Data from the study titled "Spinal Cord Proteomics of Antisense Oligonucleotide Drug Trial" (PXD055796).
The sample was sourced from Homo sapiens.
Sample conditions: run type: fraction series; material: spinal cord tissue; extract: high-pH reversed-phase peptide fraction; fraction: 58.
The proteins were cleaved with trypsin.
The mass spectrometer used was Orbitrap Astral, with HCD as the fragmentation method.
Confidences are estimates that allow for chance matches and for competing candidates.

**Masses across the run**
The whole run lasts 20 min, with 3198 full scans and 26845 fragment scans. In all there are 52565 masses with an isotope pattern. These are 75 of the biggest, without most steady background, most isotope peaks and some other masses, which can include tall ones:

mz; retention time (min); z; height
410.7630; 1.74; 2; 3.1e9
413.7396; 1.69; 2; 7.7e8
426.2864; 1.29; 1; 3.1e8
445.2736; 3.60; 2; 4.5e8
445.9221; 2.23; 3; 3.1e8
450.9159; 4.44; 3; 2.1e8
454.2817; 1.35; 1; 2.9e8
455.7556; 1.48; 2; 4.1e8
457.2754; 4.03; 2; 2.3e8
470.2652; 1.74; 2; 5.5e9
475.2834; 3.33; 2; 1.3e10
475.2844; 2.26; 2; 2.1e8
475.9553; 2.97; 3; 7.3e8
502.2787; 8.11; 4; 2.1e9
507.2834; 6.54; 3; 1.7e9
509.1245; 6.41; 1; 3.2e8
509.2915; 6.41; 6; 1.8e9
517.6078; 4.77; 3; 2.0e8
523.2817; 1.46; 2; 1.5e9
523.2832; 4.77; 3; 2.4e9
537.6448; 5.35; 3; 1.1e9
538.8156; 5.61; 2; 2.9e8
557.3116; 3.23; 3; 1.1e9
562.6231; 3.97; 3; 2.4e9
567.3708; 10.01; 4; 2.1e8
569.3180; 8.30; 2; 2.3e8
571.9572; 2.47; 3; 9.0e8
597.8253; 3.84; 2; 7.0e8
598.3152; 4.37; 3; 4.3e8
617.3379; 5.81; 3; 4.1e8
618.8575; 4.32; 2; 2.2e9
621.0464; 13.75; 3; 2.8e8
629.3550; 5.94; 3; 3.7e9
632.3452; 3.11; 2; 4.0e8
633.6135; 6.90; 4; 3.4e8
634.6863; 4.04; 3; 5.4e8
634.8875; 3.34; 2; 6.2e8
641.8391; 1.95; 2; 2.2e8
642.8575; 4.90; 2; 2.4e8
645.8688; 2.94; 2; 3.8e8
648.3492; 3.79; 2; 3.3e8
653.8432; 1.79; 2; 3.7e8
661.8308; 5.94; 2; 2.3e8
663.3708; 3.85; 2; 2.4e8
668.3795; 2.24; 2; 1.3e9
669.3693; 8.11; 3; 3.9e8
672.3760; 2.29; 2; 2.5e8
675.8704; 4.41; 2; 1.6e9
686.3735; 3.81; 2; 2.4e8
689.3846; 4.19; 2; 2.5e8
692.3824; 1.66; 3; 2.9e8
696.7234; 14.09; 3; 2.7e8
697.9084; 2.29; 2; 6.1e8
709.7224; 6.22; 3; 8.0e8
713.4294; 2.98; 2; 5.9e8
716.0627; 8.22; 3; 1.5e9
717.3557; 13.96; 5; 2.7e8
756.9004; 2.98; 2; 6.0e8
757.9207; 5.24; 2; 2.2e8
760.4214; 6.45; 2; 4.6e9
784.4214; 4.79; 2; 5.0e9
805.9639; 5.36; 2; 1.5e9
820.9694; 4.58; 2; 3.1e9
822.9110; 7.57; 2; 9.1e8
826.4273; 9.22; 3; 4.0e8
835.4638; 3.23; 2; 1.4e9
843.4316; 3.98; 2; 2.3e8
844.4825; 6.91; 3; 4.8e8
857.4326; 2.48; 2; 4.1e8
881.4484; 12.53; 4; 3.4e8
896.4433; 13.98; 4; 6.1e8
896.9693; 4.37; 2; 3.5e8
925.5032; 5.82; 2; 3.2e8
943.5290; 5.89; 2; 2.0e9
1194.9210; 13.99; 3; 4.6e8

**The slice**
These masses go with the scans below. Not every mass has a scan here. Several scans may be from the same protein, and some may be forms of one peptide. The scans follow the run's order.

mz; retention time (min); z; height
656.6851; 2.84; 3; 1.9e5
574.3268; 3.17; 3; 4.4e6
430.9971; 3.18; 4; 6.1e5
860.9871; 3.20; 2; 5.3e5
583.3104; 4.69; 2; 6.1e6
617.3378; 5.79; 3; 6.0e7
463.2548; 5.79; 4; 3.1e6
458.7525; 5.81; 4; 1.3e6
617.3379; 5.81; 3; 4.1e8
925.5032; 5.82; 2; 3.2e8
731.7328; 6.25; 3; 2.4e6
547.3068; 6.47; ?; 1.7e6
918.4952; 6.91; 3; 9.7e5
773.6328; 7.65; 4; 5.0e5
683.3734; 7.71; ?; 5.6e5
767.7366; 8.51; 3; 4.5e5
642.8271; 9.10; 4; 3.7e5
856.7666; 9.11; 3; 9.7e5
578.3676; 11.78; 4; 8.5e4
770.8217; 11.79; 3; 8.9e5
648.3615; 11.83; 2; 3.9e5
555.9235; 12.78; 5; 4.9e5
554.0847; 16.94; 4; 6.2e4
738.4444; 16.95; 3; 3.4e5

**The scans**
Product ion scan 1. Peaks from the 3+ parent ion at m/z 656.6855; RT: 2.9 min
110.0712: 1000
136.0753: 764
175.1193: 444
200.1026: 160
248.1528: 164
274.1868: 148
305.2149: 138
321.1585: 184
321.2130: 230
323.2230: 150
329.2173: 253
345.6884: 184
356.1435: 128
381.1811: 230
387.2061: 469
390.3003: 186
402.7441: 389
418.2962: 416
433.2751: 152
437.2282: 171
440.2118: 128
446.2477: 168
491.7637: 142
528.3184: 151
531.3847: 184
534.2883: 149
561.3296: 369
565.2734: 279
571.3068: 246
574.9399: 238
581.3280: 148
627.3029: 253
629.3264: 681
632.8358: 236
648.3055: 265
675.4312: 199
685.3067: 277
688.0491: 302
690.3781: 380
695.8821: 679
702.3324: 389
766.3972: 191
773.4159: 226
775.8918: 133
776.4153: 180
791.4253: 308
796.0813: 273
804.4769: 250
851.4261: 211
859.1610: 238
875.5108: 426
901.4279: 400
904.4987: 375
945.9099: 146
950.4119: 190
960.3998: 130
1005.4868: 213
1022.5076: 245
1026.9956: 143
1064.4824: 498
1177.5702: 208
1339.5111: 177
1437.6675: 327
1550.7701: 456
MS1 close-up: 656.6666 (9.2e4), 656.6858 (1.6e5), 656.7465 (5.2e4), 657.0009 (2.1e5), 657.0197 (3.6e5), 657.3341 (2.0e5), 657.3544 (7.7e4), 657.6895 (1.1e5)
Peptide: (+304.21)-ILGSEAAQQHPEEVR
Est. probability: 0.99
Protein: Dipeptidyl peptidase 3 (DPP3, Q9NY33)
Assignments:
110.0712,imm(H)
629.3264,y5
1550.7701,y14
175.1193,y1
875.5108,b6
418.2962,b1
1437.6675,y13
804.4769,b5
1022.5076,y8
1005.4868,y8-NH3
675.4312,b4
766.3972,y6
390.3003,a1
531.3847,b2
274.1868,y2
305.2149,whole tag
775.8918,y14++
356.1435,internal PEE

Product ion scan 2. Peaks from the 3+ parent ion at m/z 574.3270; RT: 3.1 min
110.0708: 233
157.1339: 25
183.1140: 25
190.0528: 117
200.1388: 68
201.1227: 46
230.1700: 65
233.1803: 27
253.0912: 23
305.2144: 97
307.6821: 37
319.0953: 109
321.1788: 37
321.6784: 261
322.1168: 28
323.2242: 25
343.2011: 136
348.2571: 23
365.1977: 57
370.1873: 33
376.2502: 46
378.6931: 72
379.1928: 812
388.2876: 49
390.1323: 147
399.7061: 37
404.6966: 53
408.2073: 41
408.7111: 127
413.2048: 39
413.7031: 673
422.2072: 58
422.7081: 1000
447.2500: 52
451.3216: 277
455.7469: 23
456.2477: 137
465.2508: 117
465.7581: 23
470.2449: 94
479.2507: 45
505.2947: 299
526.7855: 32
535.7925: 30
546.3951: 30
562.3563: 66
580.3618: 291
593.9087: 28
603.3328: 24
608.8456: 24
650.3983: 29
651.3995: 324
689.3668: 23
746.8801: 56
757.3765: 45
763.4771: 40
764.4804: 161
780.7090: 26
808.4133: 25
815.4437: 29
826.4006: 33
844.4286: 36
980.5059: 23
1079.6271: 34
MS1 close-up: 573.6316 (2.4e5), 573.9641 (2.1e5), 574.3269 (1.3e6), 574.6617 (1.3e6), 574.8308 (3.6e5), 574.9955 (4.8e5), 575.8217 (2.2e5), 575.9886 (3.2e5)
Peptide: (+304.21)-AEHDSILAEK(+304.21)
Est. probability: 0.99
Protein: Threonine--tRNA ligase 1, cytoplasmic (TARS1, P26639)
Assignments:
422.7081,b5++
379.1928,b4++
413.7031,b5-H2O++
651.3995,y3
505.2947,b2
580.3618,y2
451.3216,y1
321.6784,b3++
110.0708,imm(H)
764.4804,y4
305.2144,whole tag
470.2449,b6-H2O++
562.3563,y2-H2O
201.1227,internal SI
376.2502,b1
479.2507,b6++
757.3765,b4
1079.6271,y7
370.1873,b4-H2O++
826.4006,b5-H2O
526.7855,b7-H2O++
535.7925,b7++
183.1140,internal SI-H2O
608.8456,y8++
348.2571,a1
253.0912,internal HD

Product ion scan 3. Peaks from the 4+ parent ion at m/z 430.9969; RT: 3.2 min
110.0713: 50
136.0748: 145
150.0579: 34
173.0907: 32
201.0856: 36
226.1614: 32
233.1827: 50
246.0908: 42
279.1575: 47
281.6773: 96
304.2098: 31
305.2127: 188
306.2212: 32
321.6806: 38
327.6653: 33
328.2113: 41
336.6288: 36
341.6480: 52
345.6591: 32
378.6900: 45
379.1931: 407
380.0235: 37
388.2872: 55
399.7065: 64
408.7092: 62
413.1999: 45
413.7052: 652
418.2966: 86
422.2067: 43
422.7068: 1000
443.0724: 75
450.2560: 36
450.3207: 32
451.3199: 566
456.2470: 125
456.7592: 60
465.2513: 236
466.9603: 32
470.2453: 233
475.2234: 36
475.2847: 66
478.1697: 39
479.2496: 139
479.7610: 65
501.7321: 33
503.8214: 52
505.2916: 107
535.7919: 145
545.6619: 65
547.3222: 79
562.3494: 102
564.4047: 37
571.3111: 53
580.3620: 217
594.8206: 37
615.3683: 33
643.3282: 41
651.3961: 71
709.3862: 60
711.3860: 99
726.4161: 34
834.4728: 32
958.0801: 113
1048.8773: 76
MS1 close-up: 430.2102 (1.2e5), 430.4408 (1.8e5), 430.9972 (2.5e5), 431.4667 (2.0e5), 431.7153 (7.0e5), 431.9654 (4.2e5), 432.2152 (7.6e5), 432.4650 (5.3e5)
The same neutral mass as scan 2, at another charge and at about the same time. Shared peaks include that scan's b3++, b4++, b5++, b6++, b7++, y1, y2 and y3.
Peptide: (+304.21)-AEHDSILAEK(+304.21)
Est. probability: 0.99
Protein: Threonine--tRNA ligase 1, cytoplasmic (TARS1, P26639)
Assignments:
422.7068,b5++
413.7052,b5-H2O++
451.3199,y1
379.1931,b4++
470.2453,b6-H2O++
580.3620,y2
305.2127,whole tag
535.7919,b7++
479.2496,b6++
505.2916,b2
562.3494,y2-H2O
281.6773,y2-H2O++
651.3961,y3
571.3111,b8++
110.0713,imm(H)
321.6806,b3++
201.0856,internal AE
173.0907,internal AE-CO
226.1614,y1++

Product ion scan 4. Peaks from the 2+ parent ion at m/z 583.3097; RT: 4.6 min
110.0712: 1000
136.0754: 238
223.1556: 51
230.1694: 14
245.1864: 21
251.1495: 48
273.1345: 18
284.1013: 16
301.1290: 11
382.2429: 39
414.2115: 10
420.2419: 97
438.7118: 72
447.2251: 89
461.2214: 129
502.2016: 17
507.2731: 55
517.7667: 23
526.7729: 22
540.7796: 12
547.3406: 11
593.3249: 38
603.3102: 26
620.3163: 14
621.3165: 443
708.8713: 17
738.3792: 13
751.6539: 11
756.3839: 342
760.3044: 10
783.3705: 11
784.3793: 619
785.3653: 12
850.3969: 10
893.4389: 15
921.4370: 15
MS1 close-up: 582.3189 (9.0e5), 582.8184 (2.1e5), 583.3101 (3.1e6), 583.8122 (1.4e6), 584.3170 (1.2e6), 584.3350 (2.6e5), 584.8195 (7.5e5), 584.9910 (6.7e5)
Peptide: (+304.21)-DSNYHLL
Est. probability: 0.98
Protein: Glutamate dehydrogenase 1, mitochondrial (GLUD1, P00367) (or a close relative)
Assignments:
110.0712,imm(H)
784.3793,b4
621.3165,b3
756.3839,a4
136.0754,imm(Y)
461.2214,b5++
420.2419,b1
507.2731,b2
223.1556,internal HL-CO
251.1495,internal HL
382.2429,y3
593.3249,a3
603.3102,b3-H2O
517.7667,b6++
245.1864,y2
273.1345,internal YH-CO
502.2016,internal SNYH
893.4389,a5
921.4370,b5
301.1290,internal YH
414.2115,internal YHL

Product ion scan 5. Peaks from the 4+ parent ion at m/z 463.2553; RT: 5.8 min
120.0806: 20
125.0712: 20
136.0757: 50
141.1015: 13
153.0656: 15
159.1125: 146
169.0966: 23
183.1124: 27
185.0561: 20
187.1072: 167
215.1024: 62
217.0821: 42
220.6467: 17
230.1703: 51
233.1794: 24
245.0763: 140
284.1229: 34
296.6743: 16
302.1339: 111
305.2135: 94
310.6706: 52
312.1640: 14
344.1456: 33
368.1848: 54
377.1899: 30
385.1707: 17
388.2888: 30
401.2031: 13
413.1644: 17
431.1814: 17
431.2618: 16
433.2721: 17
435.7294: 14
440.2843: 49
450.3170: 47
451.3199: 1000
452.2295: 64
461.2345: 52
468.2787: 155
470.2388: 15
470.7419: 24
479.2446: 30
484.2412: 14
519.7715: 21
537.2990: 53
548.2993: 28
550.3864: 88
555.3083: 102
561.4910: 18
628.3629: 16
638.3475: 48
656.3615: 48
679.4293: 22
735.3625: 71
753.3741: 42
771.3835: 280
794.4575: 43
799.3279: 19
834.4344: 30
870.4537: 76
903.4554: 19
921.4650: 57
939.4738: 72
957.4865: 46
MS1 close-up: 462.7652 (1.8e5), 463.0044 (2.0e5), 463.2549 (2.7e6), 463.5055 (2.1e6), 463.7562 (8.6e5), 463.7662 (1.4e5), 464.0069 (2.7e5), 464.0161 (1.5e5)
Peptide: (+304.21)-YSTDVSVDEVK(+304.21)
Est. probability: 0.99
Protein: Glutamate dehydrogenase 1, mitochondrial (GLUD1, P00367) (or a close relative)
Assignments:
451.3199,y1
771.3835,b4
187.1072,internal VS
468.2787,b1
159.1125,internal VS-CO
245.0763,internal DE
302.1339,internal DVS
555.3083,b2
305.2135,whole tag
550.3864,y2
870.4537,b5
939.4738,b6-H2O
215.1024,internal DV
537.2990,b2-H2O
136.0757,imm(Y)
440.2843,a1
638.3475,b3-H2O
656.3615,b3
957.4865,b6
794.4575,y4
217.0821,internal TD
753.3741,b4-H2O
284.1229,internal DVS-H2O
344.1456,internal VDE
169.0966,internal VS-H2O
679.4293,y3
628.3629,a3
401.2031,internal DVSV

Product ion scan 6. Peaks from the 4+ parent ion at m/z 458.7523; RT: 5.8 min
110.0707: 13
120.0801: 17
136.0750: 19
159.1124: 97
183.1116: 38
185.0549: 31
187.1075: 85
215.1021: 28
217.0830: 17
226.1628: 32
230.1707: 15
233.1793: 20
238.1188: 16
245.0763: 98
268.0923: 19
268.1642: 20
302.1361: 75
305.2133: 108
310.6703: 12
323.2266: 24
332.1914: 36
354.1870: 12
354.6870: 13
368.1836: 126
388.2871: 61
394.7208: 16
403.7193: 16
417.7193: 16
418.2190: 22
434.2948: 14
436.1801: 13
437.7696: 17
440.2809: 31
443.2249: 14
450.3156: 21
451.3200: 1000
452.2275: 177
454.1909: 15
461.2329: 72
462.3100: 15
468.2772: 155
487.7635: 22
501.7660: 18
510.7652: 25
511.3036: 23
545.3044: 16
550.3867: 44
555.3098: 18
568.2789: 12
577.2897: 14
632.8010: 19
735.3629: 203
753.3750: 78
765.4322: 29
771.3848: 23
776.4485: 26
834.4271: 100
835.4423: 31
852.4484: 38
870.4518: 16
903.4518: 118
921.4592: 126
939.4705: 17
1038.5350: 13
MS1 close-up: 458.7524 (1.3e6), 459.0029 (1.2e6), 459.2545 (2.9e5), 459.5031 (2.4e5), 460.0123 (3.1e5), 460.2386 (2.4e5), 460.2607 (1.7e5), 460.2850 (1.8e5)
Peptide: unknown

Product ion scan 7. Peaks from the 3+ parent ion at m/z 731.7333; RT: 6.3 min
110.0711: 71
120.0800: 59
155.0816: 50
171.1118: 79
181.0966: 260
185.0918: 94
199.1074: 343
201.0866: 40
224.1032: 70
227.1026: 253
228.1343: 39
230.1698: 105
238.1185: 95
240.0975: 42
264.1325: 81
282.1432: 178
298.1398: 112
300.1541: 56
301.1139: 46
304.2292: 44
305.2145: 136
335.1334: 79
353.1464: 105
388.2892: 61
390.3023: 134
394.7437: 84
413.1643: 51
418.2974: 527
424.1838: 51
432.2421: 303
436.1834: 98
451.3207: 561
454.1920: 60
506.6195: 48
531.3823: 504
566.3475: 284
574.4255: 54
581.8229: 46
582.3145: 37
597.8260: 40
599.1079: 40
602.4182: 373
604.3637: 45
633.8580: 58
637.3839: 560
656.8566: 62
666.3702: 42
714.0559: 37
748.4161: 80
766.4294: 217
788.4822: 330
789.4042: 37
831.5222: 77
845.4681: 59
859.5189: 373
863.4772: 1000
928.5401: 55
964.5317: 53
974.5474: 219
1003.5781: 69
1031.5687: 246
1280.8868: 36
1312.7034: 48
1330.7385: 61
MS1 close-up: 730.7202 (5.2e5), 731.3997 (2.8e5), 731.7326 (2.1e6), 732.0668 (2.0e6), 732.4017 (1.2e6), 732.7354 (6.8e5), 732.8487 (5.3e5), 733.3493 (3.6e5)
Peptide: (+304.21)-IIAEGAN(+0.98)GPTTPEADK(+304.21)
Est. probability: 0.99
Protein: Glutamate dehydrogenase 1, mitochondrial (GLUD1, P00367) (or a close relative)
Assignments:
863.4772,y5
451.3207,y1
637.3839,y3
418.2974,b1
531.3823,b2
859.5189,b6
602.4182,b3
199.1074,internal PT
788.4822,b5
432.2421,y5++
566.3475,y2
181.0966,internal PT-H2O
227.1026,internal PE
1031.5687,b8
974.5474,b7
766.4294,y4
282.1432,internal PTT-H2O
305.2145,whole tag
390.3023,a1
298.1398,internal PEA
748.4161,y4-H2O
171.1118,internal PT-CO
831.5222,a6
1003.5781,a8
845.4681,y5-H2O
300.1541,internal PTT
574.4255,a3
964.5317,y6
413.1643,internal PEAD
155.0816,internal GP
1312.7034,b11-H2O
581.8229,y8++
301.1139,internal GAN(+0.98)G
201.0866,internal AE

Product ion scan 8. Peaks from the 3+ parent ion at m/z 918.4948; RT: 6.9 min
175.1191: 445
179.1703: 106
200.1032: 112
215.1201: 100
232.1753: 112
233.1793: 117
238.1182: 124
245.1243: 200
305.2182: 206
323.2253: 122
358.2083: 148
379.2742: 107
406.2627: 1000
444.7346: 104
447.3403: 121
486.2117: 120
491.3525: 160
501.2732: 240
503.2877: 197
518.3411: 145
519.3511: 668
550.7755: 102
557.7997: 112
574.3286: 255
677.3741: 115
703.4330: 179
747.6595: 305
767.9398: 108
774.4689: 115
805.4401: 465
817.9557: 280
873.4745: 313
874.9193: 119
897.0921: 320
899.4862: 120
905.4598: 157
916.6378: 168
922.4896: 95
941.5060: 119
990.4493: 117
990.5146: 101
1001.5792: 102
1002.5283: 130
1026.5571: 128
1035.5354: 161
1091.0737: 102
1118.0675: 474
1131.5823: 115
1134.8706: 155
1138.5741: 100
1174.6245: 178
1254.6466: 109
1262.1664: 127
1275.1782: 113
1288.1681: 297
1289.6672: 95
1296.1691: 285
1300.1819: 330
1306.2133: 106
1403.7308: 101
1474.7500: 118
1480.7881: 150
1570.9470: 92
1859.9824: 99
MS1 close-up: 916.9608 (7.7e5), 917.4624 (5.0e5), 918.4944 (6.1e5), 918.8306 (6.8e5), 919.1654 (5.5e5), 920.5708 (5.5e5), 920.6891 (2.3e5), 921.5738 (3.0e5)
Peptide: (+304.21)-TLPSATEDAK(+304.21)EEGLEAQISR
Est. probability: 0.99
Protein: N-terminal EF-hand calcium-binding protein 2 (NECAB2, Q7Z6G3)
Assignments:
406.2627,b1
519.3511,b2
1118.0675,y18++
175.1191,y1
873.4745,y8
817.9557,y12++
574.3286,y5
245.1243,y2-NH3
503.2877,y4
703.4330,b4
1174.6245,y19++
491.3525,a2
358.2083,y3-NH3
1002.5283,y9
774.4689,b5
1131.5823,y10
200.1032,internal AQ
990.5146,y15++

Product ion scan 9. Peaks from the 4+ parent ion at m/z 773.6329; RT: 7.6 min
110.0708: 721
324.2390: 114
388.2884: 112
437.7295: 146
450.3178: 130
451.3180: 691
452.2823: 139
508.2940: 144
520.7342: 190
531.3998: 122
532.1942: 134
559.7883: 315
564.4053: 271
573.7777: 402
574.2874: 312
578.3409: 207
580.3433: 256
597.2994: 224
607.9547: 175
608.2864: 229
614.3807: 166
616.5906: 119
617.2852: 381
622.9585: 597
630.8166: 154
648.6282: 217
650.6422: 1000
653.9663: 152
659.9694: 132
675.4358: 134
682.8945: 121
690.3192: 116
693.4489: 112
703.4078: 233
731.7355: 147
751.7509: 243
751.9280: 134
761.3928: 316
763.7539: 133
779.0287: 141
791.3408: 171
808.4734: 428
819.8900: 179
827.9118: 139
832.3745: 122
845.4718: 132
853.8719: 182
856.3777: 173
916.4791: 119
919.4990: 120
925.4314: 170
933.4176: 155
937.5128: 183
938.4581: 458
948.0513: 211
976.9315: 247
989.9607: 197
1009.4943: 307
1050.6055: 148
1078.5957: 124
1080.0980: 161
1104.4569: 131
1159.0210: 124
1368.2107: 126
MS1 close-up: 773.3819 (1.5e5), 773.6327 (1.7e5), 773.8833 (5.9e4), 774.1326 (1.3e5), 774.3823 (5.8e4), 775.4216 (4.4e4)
Peptide: (+304.21)-FQQDDAHIFC(+57.02)AM(+15.99)EQIEDEIK(+304.21)
Est. probability: 0.90
Protein: Threonine--tRNA ligase 1, cytoplasmic (TARS1, P26639)
Assignments:
110.0708,imm(H)
451.3180,y1
938.4581,b5
808.4734,y4
573.7777,b7++
1009.4943,b6
564.4053,y2
580.3433,b2
937.5128,y5
1050.6055,y6
452.2823,b1
675.4358,y3-H2O
919.4990,y5-H2O
693.4489,y3

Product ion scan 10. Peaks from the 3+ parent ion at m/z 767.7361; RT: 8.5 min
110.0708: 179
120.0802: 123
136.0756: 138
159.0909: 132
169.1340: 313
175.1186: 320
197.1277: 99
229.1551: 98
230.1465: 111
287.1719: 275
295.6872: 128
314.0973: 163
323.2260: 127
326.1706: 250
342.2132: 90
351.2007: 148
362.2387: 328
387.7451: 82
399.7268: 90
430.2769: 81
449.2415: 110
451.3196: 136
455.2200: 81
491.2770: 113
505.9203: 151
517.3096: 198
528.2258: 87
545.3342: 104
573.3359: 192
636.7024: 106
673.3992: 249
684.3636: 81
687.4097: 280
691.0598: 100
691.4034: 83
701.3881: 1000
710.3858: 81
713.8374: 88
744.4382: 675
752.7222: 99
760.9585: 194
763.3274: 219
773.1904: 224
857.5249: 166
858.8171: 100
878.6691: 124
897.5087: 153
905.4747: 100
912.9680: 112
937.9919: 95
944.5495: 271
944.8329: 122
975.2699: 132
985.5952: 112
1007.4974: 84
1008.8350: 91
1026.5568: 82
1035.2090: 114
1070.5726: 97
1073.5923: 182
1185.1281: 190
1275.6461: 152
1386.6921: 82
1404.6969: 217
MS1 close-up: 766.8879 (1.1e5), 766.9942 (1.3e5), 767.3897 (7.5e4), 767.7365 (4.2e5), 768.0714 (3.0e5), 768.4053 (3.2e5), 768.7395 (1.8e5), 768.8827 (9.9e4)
Peptide: (+304.21)-GPNQPVESDESLGGLSAALR
Est. probability: 0.99
Protein: Interleukin-1 receptor-associated kinase 1 (IRAK1, P51617)
Assignments:
701.3881,b4
744.4382,y8
362.2387,b1
175.1186,y1
169.1340,internal PV-CO
687.4097,y7
944.5495,y10
326.1706,internal PVE
673.3992,a4
1404.6969,y14
517.3096,y5
573.3359,b3
1073.5923,y11
857.5249,y9
897.5087,b6
1275.6461,y13
912.9680,y18-H2O++
545.3342,a3
197.1277,internal PV
342.2132,y3-NH3
528.2258,internal PVESD
1026.5568,b7
1386.6921,y14-H2O
430.2769,y4
684.3636,b4-NH3

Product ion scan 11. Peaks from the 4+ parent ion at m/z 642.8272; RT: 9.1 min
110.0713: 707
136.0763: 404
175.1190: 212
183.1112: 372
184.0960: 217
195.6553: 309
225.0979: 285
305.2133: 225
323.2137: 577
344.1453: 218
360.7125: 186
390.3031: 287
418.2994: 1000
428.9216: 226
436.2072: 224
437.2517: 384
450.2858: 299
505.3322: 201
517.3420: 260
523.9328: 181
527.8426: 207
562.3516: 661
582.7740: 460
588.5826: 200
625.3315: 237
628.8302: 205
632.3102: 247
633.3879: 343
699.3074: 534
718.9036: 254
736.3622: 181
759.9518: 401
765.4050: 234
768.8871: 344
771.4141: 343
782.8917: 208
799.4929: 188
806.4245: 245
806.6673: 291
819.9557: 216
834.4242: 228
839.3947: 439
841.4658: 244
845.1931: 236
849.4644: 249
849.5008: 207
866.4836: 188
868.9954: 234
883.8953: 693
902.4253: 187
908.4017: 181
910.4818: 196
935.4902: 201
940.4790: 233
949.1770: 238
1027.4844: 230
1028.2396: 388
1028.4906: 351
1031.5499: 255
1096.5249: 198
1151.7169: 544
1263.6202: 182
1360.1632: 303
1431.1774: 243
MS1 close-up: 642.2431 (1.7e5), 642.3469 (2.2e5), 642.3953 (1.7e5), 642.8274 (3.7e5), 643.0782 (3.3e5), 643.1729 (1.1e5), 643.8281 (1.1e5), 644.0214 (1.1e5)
Peptide: (+304.21)-ISGASEK(+100.02)DIVHSGLAYTMER
Est. probability: 0.85
Protein: Glutamate dehydrogenase 1, mitochondrial (GLUD1, P00367)
Assignments:
418.2994,b1
110.0713,imm(H)
562.3516,b3
699.3074,y5
582.7740,y10++
136.0763,imm(Y)
437.2517,internal IVHS
633.3879,b4
771.4141,b11++
390.3031,a1
849.4644,b6
632.3102,y11++
806.4245,b12-NH3++
1027.4844,y9
834.4242,b13-H2O++
305.2133,whole tag
175.1190,y1
505.3322,b2
935.4902,b15++
1263.6202,y11

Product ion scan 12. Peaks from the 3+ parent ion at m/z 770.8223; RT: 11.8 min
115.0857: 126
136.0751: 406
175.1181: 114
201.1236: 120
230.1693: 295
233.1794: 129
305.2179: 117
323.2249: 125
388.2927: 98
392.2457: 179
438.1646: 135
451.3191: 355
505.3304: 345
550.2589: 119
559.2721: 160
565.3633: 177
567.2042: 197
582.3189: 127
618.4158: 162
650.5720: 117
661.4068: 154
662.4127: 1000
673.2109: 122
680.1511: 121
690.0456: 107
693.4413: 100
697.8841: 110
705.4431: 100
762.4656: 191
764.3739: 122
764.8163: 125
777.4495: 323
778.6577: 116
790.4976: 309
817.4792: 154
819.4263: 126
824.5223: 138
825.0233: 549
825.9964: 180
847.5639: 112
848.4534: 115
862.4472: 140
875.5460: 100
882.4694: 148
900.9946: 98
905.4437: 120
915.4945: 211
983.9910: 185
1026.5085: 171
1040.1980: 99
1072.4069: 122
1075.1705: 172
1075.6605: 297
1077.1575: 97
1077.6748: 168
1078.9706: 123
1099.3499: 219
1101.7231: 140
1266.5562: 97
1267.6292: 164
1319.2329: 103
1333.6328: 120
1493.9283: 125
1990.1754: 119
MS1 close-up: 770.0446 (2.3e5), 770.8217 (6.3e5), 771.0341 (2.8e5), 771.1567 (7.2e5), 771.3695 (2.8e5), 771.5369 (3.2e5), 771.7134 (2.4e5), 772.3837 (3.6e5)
Peptide: (+304.21)-SLLSGLLIK(+304.21)DPNK(+304.21)
Est. probability: 0.99
Protein: RAC-gamma serine/threonine-protein kinase (AKT3, Q9Y243)
Assignments:
662.4127,y3
825.0233,b10++
451.3191,y1
505.3304,b2
777.4495,y4
762.4656,b5
392.2457,b1
565.3633,y2
618.4158,b3
1101.7231,b8
764.8163,precursor-H2O+++
705.4431,b4
875.5460,b6

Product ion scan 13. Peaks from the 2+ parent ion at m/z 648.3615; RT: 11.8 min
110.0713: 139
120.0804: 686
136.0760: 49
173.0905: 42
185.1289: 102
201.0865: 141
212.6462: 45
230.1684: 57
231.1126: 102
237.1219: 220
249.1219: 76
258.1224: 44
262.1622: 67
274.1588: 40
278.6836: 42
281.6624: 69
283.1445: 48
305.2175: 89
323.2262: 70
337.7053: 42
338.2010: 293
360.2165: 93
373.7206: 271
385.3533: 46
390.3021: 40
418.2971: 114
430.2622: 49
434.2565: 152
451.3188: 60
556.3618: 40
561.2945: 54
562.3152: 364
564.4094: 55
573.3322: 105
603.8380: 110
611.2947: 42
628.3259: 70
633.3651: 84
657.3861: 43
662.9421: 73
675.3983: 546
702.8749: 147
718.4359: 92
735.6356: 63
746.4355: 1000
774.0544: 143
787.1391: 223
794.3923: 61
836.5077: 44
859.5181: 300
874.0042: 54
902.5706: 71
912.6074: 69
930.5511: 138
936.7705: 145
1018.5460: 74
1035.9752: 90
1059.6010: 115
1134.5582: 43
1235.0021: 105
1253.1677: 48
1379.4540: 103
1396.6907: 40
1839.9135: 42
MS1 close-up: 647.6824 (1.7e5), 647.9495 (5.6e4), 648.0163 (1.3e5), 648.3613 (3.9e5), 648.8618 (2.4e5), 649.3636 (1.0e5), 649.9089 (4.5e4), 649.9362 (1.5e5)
Peptide: (+304.21)-EQLAIAEFA
Est. probability: 0.99
Protein: T-complex protein 1 subunit alpha (TCP1, P17987)
Assignments:
746.4355,b4
120.0804,imm(F)
675.3983,b3
562.3152,b2
859.5181,b5
237.1219,y2
434.2565,b1
201.0865,internal AE
930.5511,b6
1059.6010,b7
185.1289,internal LA
718.4359,a4
657.3861,b3-H2O
173.0905,internal AE-CO

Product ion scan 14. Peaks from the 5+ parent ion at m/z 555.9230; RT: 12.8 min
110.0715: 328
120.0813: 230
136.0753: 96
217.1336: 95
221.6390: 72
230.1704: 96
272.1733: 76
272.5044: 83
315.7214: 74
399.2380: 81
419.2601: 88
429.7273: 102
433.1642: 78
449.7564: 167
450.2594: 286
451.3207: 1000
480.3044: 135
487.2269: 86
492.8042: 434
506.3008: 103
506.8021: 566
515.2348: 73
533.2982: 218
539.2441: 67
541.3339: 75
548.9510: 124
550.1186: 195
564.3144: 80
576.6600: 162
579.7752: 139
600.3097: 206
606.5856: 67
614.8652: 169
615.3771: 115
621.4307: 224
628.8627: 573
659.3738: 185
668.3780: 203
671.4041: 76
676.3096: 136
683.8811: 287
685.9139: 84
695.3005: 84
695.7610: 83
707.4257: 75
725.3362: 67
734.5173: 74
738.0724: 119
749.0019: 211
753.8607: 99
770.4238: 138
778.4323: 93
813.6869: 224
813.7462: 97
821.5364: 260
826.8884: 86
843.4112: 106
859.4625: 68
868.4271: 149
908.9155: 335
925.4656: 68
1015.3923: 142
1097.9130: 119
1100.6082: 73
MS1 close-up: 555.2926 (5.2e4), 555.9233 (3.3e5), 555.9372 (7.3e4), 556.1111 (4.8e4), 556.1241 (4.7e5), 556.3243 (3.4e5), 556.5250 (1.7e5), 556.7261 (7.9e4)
Peptide: (+304.21)-RFPHGIPFLADYVHSLGLK(+304.21)
Est. probability: 0.99
Protein: Alpha-N-acetylgalactosaminidase (NAGA, P17050)
Assignments:
451.3207,y1
628.8627,b8++
506.8021,b6++
110.0715,imm(H)
450.2594,b5++
821.5364,y5
120.0813,imm(F)
621.4307,y3
668.3780,y9++
659.3738,y9-H2O++
738.0724,b17+++
136.0753,imm(Y)
778.4323,b11++
487.2269,internal YVHS
734.5173,y4

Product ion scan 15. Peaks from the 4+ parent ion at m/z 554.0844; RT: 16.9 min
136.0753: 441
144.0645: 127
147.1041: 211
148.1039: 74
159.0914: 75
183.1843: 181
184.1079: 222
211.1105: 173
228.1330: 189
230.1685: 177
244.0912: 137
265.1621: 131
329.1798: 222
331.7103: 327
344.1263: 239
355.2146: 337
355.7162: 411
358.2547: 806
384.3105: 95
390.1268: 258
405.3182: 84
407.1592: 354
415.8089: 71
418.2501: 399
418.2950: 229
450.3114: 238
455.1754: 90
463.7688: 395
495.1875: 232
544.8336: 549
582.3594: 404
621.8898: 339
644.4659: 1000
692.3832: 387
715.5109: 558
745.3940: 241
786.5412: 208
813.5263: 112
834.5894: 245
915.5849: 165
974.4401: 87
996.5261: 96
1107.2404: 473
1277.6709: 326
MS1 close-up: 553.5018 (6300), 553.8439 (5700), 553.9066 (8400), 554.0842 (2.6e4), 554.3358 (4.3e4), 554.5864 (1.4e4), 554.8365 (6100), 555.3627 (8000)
Peptide: (+304.21)-LLLAALVQDYVQMK(+304.21)
Est. probability: 0.90
Protein: Calcitonin (CALCA, P01258) (or a close relative)
Assignments:
644.4659,b3
715.5109,b4
136.0753,imm(Y)
355.7162,y3++
582.3594,y2
407.1592,internal QDY
418.2950,b1
786.5412,b5

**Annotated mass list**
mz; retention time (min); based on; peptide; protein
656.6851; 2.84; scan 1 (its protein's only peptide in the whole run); (+304.21)-ILGSEAAQQHPEEVR; DPP3 (rests on one peptide)
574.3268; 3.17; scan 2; (+304.21)-AEHDSILAEK(+304.21); TARS1
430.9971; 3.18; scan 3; (+304.21)-AEHDSILAEK(+304.21); TARS1
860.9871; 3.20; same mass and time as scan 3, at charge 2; (+304.21)-AEHDSILAEK(+304.21); TARS1
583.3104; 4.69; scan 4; (+304.21)-DSNYHLL; GLUD1 (or a close relative)
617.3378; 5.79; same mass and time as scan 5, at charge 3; (+304.21)-YSTDVSVDEVK(+304.21); GLUD1 (or a close relative)
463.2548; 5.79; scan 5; (+304.21)-YSTDVSVDEVK(+304.21); GLUD1 (or a close relative)
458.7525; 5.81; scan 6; unassigned; -
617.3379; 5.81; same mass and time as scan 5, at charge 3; (+304.21)-YSTDVSVDEVK(+304.21); GLUD1 (or a close relative)
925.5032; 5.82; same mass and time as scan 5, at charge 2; (+304.21)-YSTDVSVDEVK(+304.21); GLUD1 (or a close relative)
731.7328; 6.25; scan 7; (+304.21)-IIAEGAN(+0.98)GPTTPEADK(+304.21); GLUD1 (or a close relative)
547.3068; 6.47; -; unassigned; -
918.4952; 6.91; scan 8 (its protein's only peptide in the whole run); (+304.21)-TLPSATEDAK(+304.21)EEGLEAQISR; NECAB2 (rests on one peptide)
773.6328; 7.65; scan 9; (+304.21)-FQQDDAHIFC(+57.02)AM(+15.99)EQIEDEIK(+304.21); TARS1
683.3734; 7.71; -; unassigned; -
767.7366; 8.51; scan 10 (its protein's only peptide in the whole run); (+304.21)-GPNQPVESDESLGGLSAALR; IRAK1 (rests on one peptide)
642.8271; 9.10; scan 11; (+304.21)-ISGASEK(+100.02)DIVHSGLAYTMER; GLUD1
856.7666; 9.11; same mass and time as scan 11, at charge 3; (+304.21)-ISGASEK(+100.02)DIVHSGLAYTMER; GLUD1
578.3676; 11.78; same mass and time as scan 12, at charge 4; (+304.21)-SLLSGLLIK(+304.21)DPNK(+304.21); AKT3
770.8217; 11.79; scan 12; (+304.21)-SLLSGLLIK(+304.21)DPNK(+304.21); AKT3
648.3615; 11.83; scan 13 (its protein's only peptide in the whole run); (+304.21)-EQLAIAEFA; TCP1 (rests on one peptide)
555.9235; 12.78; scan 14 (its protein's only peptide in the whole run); (+304.21)-RFPHGIPFLADYVHSLGLK(+304.21); NAGA (rests on one peptide)
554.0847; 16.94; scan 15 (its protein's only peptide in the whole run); (+304.21)-LLLAALVQDYVQMK(+304.21); CALCA (or a close relative) (rests on one peptide)
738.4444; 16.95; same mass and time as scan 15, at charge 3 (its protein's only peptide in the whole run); (+304.21)-LLLAALVQDYVQMK(+304.21); CALCA (or a close relative) (rests on one peptide)

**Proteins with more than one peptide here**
- Scans 2, 3 and 9: 2 peptides of Threonine--tRNA ligase 1, cytoplasmic (TARS1, P26639). These scans cover residues 66-75 and 458-477 of its 723 residues.
- Scans 4, 5, 7 and 11: 4 peptides of Glutamate dehydrogenase 1, mitochondrial (GLUD1, P00367). These scans cover residues 152-162, 400-415, 461-467 and 497-516 of its 558 residues. 3 of the peptides could also come from a close relative.